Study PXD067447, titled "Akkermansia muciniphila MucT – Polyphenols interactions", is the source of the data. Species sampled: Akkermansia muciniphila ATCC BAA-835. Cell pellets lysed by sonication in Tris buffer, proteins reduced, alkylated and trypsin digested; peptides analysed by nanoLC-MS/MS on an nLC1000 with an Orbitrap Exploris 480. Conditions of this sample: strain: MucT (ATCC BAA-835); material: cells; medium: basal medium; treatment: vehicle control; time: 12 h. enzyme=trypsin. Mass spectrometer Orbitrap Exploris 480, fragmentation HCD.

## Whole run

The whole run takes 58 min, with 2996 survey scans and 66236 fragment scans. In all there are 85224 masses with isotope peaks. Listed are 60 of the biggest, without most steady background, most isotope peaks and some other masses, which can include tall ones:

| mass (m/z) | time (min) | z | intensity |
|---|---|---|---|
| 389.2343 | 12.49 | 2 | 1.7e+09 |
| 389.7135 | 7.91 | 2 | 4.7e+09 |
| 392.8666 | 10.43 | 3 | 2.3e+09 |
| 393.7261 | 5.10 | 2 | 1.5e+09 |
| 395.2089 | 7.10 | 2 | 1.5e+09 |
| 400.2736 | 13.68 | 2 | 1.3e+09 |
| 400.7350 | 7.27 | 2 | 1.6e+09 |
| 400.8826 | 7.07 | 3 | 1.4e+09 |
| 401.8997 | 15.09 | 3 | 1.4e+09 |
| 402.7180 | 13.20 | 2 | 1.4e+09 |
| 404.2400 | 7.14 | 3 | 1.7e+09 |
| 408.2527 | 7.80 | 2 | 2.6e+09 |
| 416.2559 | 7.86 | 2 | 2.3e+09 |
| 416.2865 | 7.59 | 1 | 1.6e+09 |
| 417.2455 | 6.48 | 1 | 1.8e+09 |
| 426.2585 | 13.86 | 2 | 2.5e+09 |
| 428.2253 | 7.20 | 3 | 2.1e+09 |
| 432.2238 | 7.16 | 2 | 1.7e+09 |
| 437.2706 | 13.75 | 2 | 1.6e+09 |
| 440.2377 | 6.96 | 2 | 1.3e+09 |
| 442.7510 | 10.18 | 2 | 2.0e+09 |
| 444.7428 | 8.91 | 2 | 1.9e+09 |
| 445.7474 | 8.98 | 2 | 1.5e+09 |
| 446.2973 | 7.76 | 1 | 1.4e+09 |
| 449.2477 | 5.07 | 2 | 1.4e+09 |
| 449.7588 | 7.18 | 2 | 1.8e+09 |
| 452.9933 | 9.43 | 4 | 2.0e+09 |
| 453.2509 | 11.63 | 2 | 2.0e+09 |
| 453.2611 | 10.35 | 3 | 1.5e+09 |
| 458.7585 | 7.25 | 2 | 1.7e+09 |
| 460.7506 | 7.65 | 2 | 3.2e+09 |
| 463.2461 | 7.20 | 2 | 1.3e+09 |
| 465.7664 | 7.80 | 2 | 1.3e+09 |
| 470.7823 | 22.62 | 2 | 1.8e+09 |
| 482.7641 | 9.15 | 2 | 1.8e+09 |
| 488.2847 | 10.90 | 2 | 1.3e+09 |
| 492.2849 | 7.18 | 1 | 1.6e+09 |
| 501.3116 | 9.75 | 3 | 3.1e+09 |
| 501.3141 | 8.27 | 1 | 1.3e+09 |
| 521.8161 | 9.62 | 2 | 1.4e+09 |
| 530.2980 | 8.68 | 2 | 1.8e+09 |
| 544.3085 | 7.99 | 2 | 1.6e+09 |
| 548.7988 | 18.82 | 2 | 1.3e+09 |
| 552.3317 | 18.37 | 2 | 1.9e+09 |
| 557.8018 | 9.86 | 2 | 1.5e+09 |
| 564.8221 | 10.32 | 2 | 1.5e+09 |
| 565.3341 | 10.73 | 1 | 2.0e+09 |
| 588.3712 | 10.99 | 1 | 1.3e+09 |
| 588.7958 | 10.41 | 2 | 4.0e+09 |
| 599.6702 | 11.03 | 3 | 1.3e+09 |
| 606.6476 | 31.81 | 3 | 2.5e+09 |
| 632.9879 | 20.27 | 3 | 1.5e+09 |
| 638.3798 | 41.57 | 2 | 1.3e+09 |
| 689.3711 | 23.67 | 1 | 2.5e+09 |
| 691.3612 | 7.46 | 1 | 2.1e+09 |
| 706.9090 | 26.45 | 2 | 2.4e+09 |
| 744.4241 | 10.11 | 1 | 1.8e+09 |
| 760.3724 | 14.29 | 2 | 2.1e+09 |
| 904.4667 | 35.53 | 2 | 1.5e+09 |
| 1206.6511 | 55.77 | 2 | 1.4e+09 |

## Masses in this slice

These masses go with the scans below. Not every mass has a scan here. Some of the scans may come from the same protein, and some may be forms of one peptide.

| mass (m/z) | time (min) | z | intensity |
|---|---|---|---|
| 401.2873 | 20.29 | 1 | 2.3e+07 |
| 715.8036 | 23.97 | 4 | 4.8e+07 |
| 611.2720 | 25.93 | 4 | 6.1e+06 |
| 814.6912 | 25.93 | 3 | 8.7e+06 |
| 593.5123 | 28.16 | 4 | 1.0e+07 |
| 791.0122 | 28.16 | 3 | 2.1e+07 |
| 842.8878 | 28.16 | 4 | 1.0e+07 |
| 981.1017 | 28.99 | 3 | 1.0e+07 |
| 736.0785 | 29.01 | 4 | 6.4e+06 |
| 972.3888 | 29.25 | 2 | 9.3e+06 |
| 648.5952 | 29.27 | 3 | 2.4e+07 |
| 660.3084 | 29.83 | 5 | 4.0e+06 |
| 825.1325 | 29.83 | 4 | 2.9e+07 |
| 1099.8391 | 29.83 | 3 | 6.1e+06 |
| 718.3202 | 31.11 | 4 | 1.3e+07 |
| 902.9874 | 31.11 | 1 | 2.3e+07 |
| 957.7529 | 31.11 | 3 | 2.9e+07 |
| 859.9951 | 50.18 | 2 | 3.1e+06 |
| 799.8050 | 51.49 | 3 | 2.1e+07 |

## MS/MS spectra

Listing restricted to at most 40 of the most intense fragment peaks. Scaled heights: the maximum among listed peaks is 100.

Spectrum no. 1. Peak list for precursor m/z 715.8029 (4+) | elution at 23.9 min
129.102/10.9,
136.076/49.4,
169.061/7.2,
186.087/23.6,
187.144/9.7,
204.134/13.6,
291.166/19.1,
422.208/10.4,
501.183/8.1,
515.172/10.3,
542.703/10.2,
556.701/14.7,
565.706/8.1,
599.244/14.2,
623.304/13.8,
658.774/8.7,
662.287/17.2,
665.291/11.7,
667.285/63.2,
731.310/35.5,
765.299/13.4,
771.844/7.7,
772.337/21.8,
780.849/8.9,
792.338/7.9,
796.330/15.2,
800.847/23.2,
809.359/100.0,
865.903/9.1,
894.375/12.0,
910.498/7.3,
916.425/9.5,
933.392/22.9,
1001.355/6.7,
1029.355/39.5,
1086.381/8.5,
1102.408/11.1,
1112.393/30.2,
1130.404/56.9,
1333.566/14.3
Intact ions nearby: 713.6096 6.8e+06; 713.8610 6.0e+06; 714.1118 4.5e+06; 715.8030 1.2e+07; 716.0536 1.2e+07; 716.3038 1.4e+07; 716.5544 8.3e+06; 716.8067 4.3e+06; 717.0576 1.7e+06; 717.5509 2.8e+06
Suggested sequence: unassigned

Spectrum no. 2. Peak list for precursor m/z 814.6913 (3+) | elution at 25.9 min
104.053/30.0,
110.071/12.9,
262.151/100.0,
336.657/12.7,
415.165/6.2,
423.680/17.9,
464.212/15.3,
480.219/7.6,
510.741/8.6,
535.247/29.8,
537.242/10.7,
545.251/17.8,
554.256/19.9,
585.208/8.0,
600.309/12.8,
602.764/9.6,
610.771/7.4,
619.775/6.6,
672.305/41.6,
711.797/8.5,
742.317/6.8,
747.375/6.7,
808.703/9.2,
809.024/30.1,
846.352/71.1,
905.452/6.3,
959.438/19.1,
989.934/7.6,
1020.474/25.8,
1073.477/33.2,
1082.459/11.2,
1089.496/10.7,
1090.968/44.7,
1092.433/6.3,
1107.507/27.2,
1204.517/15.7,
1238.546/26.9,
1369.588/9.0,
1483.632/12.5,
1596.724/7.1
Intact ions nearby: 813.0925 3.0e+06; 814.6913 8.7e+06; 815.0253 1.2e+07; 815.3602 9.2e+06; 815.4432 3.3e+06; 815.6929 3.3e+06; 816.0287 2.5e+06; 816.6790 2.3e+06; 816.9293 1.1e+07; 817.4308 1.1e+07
Suggested sequence: GTIRGDFGTDSMMNIC[Propionamide]HASDSR
Match confidence: fairly confident, 90%
Protein: nucleoside-diphosphate kinase (Amuc_1580, B2ULL3)
Fragment annotation:
* 104.053 = M immonium
* 110.071 = H immonium
* 262.151 = y2
* 336.657 = y6^2+
* 415.165 = y7-NH3^2+
* 423.680 = y7^2+
* 464.212 = y4
* 480.219 = y8^2+
* 510.741 = b10^2+
* 535.247 = y5
* 537.242 = y9^2+
* 545.251 = b11-H2O^2+
* 554.256 = b11^2+
* 600.309 = b6
* 602.764 = y10^2+
* 610.771 = b12-H2O^2+
* 619.775 = b12^2+
* 672.305 = y6
* 711.797 = y12^2+
* 742.317 = b14^2+
* 747.375 = b7
* 809.024 = prec-NH3^3+
* 846.352 = y7
* 905.452 = b9
* 959.438 = y8
* 989.934 = b18^2+
* 1020.474 = b10
* 1073.477 = y9
* 1089.496 = b11-H2O
* 1090.968 = b20^2+
* 1107.507 = b11
* 1204.517 = y10
* 1238.546 = b12
* 1369.588 = b13
* 1483.632 = b14
* 1596.724 = b15

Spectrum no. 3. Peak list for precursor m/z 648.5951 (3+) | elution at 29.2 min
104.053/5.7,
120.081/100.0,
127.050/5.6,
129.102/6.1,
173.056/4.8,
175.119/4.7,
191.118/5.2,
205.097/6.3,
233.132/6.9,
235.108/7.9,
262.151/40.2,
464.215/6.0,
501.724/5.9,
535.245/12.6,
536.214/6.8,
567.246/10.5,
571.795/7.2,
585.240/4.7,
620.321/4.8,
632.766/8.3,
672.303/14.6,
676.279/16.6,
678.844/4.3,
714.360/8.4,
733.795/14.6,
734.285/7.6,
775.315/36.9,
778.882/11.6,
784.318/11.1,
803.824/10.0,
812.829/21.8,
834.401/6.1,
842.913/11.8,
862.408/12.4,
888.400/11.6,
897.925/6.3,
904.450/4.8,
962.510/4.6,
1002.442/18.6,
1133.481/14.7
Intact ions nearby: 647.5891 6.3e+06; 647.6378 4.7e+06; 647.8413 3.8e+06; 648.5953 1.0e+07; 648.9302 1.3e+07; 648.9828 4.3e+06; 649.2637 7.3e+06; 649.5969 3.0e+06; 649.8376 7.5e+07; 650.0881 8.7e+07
Relative to scan 2, the neutral mass is about 498.29 Da lighter. The peaks in common include scan 2's y2, y4, y5 and y6.
Suggested sequence: GDFGTDSMMNICHASDSR
Match confidence: confident, 99%
Protein: nucleoside-diphosphate kinase (Amuc_1580, B2ULL3)
Fragment annotation:
* 104.053 = M immonium
* 120.081 = F immonium
* 173.056 = b2
* 175.119 = y1
* 205.097 = internal FG
* 262.151 = y2
* 464.215 = y4
* 501.724 = y9^2+
* 535.245 = y5
* 567.246 = y10^2+
* 632.766 = y11^2+
* 672.303 = y6
* 676.279 = y12^2+
* 733.795 = y13^2+
* 775.315 = y7
* 784.318 = y14^2+
* 803.824 = y15-H2O^2+
* 812.829 = y15^2+
* 888.400 = y8
* 1002.442 = y9
* 1133.481 = y10

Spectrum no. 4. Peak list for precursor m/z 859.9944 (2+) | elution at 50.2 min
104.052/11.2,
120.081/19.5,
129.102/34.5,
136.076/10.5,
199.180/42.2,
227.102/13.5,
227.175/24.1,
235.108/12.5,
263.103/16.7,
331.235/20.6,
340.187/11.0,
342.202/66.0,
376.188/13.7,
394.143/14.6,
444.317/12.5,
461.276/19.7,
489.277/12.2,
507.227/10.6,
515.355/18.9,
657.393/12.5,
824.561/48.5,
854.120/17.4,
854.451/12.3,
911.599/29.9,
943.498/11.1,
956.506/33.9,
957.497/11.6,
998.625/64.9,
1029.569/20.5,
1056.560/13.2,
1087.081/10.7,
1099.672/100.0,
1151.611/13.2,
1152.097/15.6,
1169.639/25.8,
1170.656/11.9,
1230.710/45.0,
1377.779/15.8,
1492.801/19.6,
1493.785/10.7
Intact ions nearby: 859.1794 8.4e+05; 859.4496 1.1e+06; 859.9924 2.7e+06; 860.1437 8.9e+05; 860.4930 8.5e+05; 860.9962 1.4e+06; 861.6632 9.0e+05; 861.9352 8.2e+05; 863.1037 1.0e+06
Suggested sequence: LLDFMTSSPVIAIALK
Match confidence: confident, 99%
Protein: nucleoside-diphosphate kinase (Amuc_1580, B2ULL3)
Fragment annotation:
* 104.052 = M immonium
* 120.081 = F immonium
* 129.102 = y1-H2O
* 199.180 = a2
* 227.175 = b2
* 235.108 = internal DF-CO
* 263.103 = internal DF
* 331.235 = y3
* 342.202 = b3
* 376.188 = internal LDF
* 394.143 = internal DFM
* 444.317 = y4
* 507.227 = internal LDFM
* 515.355 = y5
* 824.561 = y8
* 911.599 = y9
* 998.625 = y10
* 1099.672 = y11
* 1230.710 = y12
* 1377.779 = y13
* 1492.801 = y14

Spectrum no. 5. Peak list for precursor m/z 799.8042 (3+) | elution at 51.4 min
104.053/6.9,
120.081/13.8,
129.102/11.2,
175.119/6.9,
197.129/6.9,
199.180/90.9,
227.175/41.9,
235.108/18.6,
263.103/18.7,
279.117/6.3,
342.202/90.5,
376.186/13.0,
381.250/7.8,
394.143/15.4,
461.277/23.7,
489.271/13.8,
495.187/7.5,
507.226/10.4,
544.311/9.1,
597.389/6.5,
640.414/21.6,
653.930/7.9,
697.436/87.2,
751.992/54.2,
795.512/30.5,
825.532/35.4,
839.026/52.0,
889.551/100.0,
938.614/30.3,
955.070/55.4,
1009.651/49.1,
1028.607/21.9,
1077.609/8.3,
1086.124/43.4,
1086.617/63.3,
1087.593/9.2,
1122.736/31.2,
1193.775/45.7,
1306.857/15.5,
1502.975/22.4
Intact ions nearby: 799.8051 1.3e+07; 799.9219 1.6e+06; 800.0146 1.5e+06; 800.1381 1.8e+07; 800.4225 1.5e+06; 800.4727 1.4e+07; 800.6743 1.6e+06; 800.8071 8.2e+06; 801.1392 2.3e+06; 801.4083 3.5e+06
Compared with scan 4, the neutral mass is about 678.42 Da heavier. The peaks in common include scan 4's b2 and b3. Shifted by that mass: that scan's y3 to 1009.651 (y10 here), y4 to 1122.736 (y11 here), y5 to 1193.775 (y12 here), y8 to 1502.975 (y15 here).
Suggested sequence: LLDFMTSSPVIAIALKGPGVIVR
Match confidence: confident, 99%
Protein: nucleoside-diphosphate kinase (Amuc_1580, B2ULL3)
Fragment annotation:
* 104.053 = M immonium
* 120.081 = F immonium
* 175.119 = y1
* 197.129 = internal PV
* 199.180 = a2
* 227.175 = b2
* 235.108 = internal DF-CO
* 263.103 = internal DF
* 279.117 = internal FM
* 342.202 = b3
* 376.186 = internal LDF
* 381.250 = internal PVIA
* 394.143 = internal DFM
* 461.277 = a4
* 489.271 = b4
* 495.187 = internal DFMT
* 507.226 = internal LDFM
* 597.389 = y12^2+
* 640.414 = y6
* 653.930 = y13^2+
* 697.436 = y7
* 751.992 = y15^2+
* 795.512 = y16^2+
* 825.532 = y8
* 839.026 = y17^2+
* 889.551 = y18^2+
* 938.614 = y9
* 955.070 = y19^2+
* 1009.651 = y10
* 1028.607 = y20^2+
* 1077.609 = y21-NH3^2+
* 1086.124 = y21^2+
* 1086.617 = y21^2+ M+1
* 1122.736 = y11
* 1193.775 = y12
* 1306.857 = y13
* 1502.975 = y15

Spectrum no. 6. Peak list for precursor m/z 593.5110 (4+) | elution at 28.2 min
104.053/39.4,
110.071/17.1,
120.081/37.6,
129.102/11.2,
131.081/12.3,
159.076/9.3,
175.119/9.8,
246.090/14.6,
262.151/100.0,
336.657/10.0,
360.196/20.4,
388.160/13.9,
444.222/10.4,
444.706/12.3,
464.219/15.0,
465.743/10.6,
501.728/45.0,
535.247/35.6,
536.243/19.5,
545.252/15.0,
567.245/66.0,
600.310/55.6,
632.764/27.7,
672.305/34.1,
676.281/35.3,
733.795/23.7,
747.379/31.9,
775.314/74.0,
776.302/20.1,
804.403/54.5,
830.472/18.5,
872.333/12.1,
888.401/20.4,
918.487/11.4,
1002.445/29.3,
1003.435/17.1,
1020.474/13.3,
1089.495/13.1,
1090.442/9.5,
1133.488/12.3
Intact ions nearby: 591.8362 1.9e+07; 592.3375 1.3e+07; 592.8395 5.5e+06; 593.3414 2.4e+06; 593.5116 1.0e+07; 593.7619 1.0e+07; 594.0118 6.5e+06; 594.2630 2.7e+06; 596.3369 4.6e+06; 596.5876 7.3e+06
Against scan 2, the neutral mass is about 71.04 Da lighter. Shared peaks include that scan's b6, b7, b10, y2, y5, y6 and y6^2+. Moved by the same mass, divided by the ion's charge: scan 2's y7 to 775.314, y7^2+ to 388.160, y8 to 888.401, y8^2+ to 444.706, y9 to 1002.445.
Suggested sequence: GTIRGDFGTDSMMNICHASDSR
Match confidence: confident, 99%
Protein: nucleoside-diphosphate kinase (Amuc_1580, B2ULL3)
Fragment annotation:
* 104.053 = M immonium
* 110.071 = H immonium
* 120.081 = F immonium
* 131.081 = a2
* 159.076 = b2
* 175.119 = y1
* 246.090 = internal MN
* 262.151 = y2
* 336.657 = y6^2+
* 388.160 = y7^2+
* 444.222 = b9-H2O^2+
* 444.706 = y8^2+
* 501.728 = y9^2+
* 535.247 = y5
* 545.252 = b11-H2O^2+
* 567.245 = y10^2+
* 600.310 = b6
* 632.764 = y11^2+
* 672.305 = y6
* 676.281 = y12^2+
* 733.795 = y13^2+
* 747.379 = b7
* 775.314 = y7
* 804.403 = b8
* 888.401 = y8
* 1002.445 = y9
* 1020.474 = b10
* 1089.495 = b11-H2O
* 1090.442 = b21-NH3^2+
* 1133.488 = y10

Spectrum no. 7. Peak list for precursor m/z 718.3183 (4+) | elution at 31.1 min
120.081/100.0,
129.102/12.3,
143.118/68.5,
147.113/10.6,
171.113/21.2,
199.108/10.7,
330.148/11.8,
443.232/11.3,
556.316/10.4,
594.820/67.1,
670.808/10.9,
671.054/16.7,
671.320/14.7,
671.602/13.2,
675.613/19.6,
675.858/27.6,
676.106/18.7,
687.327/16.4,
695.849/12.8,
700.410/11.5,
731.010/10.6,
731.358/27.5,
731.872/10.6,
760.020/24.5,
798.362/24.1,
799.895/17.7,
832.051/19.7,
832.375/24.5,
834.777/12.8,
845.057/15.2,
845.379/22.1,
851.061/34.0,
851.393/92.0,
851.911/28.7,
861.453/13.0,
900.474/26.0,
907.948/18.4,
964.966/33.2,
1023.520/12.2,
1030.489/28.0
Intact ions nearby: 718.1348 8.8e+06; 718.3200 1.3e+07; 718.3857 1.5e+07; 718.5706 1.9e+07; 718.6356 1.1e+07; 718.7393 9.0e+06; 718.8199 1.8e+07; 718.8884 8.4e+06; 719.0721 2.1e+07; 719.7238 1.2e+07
Suggested sequence: GDFGTDSMMNICHASDSRESAAVELAR
Match confidence: confident, 99%
Protein: nucleoside-diphosphate kinase (Amuc_1580, B2ULL3)
Fragment annotation:
* 120.081 = F immonium
* 143.118 = internal AV-CO
* 171.113 = internal AV
* 594.820 = y11^2+
* 687.327 = y19^3+
* 695.849 = y13^2+
* 731.010 = y20^3+
* 731.358 = y14^2+
* 760.020 = y21^3+
* 798.362 = y22^3+
* 799.895 = y15^2+
* 832.051 = y23^3+
* 851.061 = y24^3+
* 851.393 = y16^2+
* 907.948 = y17^2+
* 964.966 = y18^2+
* 1030.489 = y19^2+

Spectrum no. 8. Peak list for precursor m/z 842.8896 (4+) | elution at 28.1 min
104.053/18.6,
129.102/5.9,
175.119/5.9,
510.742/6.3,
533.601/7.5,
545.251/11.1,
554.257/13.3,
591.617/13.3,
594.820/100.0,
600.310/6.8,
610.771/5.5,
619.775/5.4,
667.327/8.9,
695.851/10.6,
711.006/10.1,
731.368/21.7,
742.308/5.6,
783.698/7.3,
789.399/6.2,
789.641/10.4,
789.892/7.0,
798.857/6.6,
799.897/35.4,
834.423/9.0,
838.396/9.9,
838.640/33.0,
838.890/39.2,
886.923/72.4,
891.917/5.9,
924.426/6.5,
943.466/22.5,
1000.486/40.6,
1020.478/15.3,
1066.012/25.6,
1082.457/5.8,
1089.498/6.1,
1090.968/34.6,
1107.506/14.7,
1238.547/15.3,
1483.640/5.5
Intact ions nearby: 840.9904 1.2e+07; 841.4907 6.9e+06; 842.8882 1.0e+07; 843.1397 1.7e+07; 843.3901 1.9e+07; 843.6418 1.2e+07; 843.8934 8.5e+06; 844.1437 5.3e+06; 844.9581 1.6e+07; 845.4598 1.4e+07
Suggested sequence: GTIRGDFGTDSMMNIC[Propionamide]HASDSRESAAVELAR
Match confidence: tentative, 40%
Protein: nucleoside-diphosphate kinase (Amuc_1580, B2ULL3), if the peptide is right
Fragment annotation:
* 104.053 = M immonium
* 175.119 = y1
* 510.742 = b10^2+
* 533.601 = y15^3+
* 545.251 = b11-H2O^2+
* 554.257 = b11^2+
* 591.617 = y16^3+
* 594.820 = y11^2+
* 600.310 = b6
* 610.771 = b12-H2O^2+
* 619.775 = b12^2+
* 667.327 = y18^3+
* 695.851 = y13^2+
* 711.006 = y19^3+
* 731.368 = y14^2+
* 783.698 = y21^3+
* 798.857 = b15^2+
* 799.897 = y15^2+
* 838.396 = prec-H2O^4+
* 838.640 = prec-NH3^4+
* 838.890 = prec-NH3^4+ M+1
* 886.923 = y16^2+
* 943.466 = y17^2+
* 1000.486 = y18^2+
* 1020.478 = b10
* 1066.012 = y19^2+
* 1082.457 = b20-NH3^2+
* 1089.498 = b11-H2O
* 1090.968 = b20^2+
* 1107.506 = b11
* 1238.547 = b12
* 1483.640 = b14

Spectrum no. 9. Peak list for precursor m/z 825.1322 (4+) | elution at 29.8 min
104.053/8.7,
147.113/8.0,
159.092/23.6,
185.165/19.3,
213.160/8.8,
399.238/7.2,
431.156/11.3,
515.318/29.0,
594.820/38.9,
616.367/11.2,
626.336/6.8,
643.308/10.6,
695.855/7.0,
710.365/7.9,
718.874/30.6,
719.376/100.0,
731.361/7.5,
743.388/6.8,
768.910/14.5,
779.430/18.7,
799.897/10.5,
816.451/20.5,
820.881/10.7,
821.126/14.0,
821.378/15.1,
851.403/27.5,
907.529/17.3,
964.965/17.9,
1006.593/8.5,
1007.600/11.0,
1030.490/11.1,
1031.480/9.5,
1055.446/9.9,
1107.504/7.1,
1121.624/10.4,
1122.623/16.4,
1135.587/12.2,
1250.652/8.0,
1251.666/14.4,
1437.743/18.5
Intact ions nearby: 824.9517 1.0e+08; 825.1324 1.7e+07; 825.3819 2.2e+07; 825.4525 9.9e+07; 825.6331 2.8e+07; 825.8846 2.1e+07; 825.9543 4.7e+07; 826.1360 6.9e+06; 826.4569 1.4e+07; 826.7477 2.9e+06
Against scan 7, this peptide measures about 427.26 Da heavier. Shared peaks include scan 7's y11^2+, y13^2+, y14^2+, y15^2+, y16^2+, y18^2+ and y19^2+.
Suggested sequence: GTIRGDFGTDSMMNICHASDSRESAAVELAR
Match confidence: fairly confident, 90%
Protein: nucleoside-diphosphate kinase (Amuc_1580, B2ULL3)
Fragment annotation:
* 104.053 = M immonium
* 594.820 = y11^2+
* 695.855 = y13^2+
* 731.361 = y14^2+
* 799.897 = y15^2+
* 816.451 = y8
* 820.881 = prec-NH3^4+
* 821.126 = prec-NH3^4+ M+1
* 821.378 = prec-NH3^4+ M+2
* 851.403 = y16^2+
* 964.965 = y18^2+
* 1030.490 = y19^2+
* 1055.446 = b20^2+
* 1107.504 = b11
Probable co-eluting peptide: LVWEDVKYTPGTLK, 2+, precursor 824.95. Ions: y1 147.113, b2 213.160, b3 399.238, y5 515.318, y6 616.367, b5 643.308, y7 779.430, y8 907.529, y9 1006.593, y10 1121.624

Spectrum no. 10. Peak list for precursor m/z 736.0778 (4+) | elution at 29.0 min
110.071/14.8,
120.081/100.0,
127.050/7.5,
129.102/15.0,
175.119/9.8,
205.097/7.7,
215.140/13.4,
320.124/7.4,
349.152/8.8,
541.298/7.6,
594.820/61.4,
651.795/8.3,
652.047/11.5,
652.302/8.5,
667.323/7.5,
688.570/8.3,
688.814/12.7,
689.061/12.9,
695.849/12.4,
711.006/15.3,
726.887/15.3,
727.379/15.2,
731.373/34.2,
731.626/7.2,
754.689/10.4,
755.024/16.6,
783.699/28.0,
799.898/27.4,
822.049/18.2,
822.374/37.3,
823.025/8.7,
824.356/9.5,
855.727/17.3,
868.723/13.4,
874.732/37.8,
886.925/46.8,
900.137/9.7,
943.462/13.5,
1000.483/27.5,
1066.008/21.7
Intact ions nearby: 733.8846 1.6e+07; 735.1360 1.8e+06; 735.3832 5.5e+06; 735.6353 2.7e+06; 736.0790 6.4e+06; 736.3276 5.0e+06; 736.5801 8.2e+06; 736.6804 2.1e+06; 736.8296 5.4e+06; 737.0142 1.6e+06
Compared with scan 7, this peptide measures about 71.04 Da heavier. Shared peaks include that scan's y11^2+, y13^2+, y14^2+ and y15^2+. Moved by the same mass, divided by the ion's charge: scan 7's y16^2+ to 886.925, y17^2+ to 943.462, y18^2+ to 1000.483, y19^2+ to 1066.008, y19^3+ to 711.006.
Suggested sequence: GDFGTDSMMNIC[Propionamide]HASDSRESAAVELAR
Match confidence: fairly confident, 90%
Protein: nucleoside-diphosphate kinase (Amuc_1580, B2ULL3)
Fragment annotation:
* 110.071 = H immonium
* 120.081 = F immonium
* 175.119 = y1
* 205.097 = internal FG
* 320.124 = b3
* 594.820 = y11^2+
* 667.323 = y18^3+
* 695.849 = y13^2+
* 711.006 = y19^3+
* 731.373 = y14^2+
* 754.689 = y20^3+
* 755.024 = y20^3+ M+1
* 783.699 = y21^3+
* 799.898 = y15^2+
* 822.049 = y22^3+
* 855.727 = y23^3+
* 874.732 = y24^3+
* 886.925 = y16^2+
* 943.462 = y17^2+
* 1000.483 = y18^2+
* 1066.008 = y19^2+

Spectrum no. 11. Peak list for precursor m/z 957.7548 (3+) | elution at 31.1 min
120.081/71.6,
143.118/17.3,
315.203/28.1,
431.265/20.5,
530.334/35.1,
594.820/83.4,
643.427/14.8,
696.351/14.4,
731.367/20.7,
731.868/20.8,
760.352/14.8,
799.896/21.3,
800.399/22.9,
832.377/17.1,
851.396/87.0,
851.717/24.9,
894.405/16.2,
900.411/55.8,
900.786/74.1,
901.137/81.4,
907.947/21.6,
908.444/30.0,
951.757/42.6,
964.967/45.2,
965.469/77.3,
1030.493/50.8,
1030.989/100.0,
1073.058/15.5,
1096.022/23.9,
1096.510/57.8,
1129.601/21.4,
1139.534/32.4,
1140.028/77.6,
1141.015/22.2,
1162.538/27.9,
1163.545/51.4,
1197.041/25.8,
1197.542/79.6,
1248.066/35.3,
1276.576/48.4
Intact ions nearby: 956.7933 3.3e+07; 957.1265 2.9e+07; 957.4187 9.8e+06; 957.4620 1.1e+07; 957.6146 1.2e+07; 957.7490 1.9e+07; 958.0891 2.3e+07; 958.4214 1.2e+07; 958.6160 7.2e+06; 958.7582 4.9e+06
Suggested sequence: no peptide assigned

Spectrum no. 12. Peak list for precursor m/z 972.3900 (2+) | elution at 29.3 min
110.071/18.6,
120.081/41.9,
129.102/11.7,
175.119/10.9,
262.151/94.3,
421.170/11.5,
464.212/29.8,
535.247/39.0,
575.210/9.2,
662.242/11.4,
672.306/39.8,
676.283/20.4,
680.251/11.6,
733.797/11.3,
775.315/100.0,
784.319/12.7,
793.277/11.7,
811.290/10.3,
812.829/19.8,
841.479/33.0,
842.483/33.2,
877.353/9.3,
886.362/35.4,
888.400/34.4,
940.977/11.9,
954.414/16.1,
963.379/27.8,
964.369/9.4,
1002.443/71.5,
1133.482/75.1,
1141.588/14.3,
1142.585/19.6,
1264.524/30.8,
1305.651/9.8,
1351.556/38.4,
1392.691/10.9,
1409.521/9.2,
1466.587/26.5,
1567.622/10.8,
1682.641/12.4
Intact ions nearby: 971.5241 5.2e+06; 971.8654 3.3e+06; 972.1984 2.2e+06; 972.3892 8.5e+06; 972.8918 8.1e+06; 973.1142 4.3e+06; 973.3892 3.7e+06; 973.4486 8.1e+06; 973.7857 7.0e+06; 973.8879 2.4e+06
Same neutral mass as scan 3, at another charge and at about the same time. Recurring here: that scan's y7, y8, y9, y10, y12^2+, y13^2+, y14^2+ and y15^2+.
Suggested sequence: GDFGTDSMMNICHASDSR
Match confidence: confident, 99%
Protein: nucleoside-diphosphate kinase (Amuc_1580, B2ULL3)
Fragment annotation:
* 110.071 = H immonium
* 120.081 = F immonium
* 175.119 = y1
* 262.151 = y2
* 421.170 = internal DFGT
* 464.212 = y4
* 535.247 = y5
* 575.210 = b6-H2O
* 662.242 = b7-H2O
* 672.306 = y6
* 676.283 = y12^2+
* 680.251 = b7
* 733.797 = y13^2+
* 775.315 = y7
* 784.319 = y14^2+
* 793.277 = b8-H2O
* 811.290 = b8
* 812.829 = y15^2+
* 877.353 = y16-H2O^2+
* 886.362 = y16^2+
* 888.400 = y8
* 963.379 = prec-H2O^2+
* 1002.443 = y9
* 1133.482 = y10
* 1264.524 = y11
* 1351.556 = y12
* 1409.521 = b13
* 1466.587 = y13

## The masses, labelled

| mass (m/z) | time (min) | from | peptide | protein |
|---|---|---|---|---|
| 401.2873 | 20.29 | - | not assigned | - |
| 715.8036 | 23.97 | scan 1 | not assigned | - |
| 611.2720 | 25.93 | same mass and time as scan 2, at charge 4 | GTIRGDFGTDSMMNIC[Propionamide]HASDSR | nucleoside-diphosphate kinase (B2ULL3) |
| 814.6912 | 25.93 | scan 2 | GTIRGDFGTDSMMNIC[Propionamide]HASDSR | nucleoside-diphosphate kinase (B2ULL3) |
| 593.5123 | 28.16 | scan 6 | GTIRGDFGTDSMMNICHASDSR | nucleoside-diphosphate kinase (B2ULL3) |
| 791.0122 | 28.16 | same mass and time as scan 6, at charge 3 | GTIRGDFGTDSMMNICHASDSR | nucleoside-diphosphate kinase (B2ULL3) |
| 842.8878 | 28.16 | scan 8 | GTIRGDFGTDSMMNIC[Propionamide]HASDSRESAAVELAR (only a guess) | nucleoside-diphosphate kinase (B2ULL3), if the peptide is right |
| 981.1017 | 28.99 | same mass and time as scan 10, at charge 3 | GDFGTDSMMNIC[Propionamide]HASDSRESAAVELAR | nucleoside-diphosphate kinase (B2ULL3) |
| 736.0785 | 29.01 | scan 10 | GDFGTDSMMNIC[Propionamide]HASDSRESAAVELAR | nucleoside-diphosphate kinase (B2ULL3) |
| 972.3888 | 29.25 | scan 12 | GDFGTDSMMNICHASDSR | nucleoside-diphosphate kinase (B2ULL3) |
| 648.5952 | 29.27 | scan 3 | GDFGTDSMMNICHASDSR | nucleoside-diphosphate kinase (B2ULL3) |
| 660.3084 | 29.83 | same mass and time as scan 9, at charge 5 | GTIRGDFGTDSMMNICHASDSRESAAVELAR | nucleoside-diphosphate kinase (B2ULL3) |
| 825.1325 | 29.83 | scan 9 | GTIRGDFGTDSMMNICHASDSRESAAVELAR | nucleoside-diphosphate kinase (B2ULL3) |
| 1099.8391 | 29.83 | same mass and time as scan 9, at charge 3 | GTIRGDFGTDSMMNICHASDSRESAAVELAR | nucleoside-diphosphate kinase (B2ULL3) |
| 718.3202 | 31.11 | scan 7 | GDFGTDSMMNICHASDSRESAAVELAR | nucleoside-diphosphate kinase (B2ULL3) |
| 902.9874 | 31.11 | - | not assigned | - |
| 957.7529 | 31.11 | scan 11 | not assigned | - |
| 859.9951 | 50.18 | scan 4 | LLDFMTSSPVIAIALK | nucleoside-diphosphate kinase (B2ULL3) |
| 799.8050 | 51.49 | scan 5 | LLDFMTSSPVIAIALKGPGVIVR | nucleoside-diphosphate kinase (B2ULL3) |

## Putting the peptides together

- Scans 2, 3, 4, 5, 6, 7, 9, 10 and 12: 6 peptides of nucleoside-diphosphate kinase (Amuc_1580, B2ULL3). These scans cover residues 71-93 and 109-139 of its 151 residues. Scan 8 may belong here too.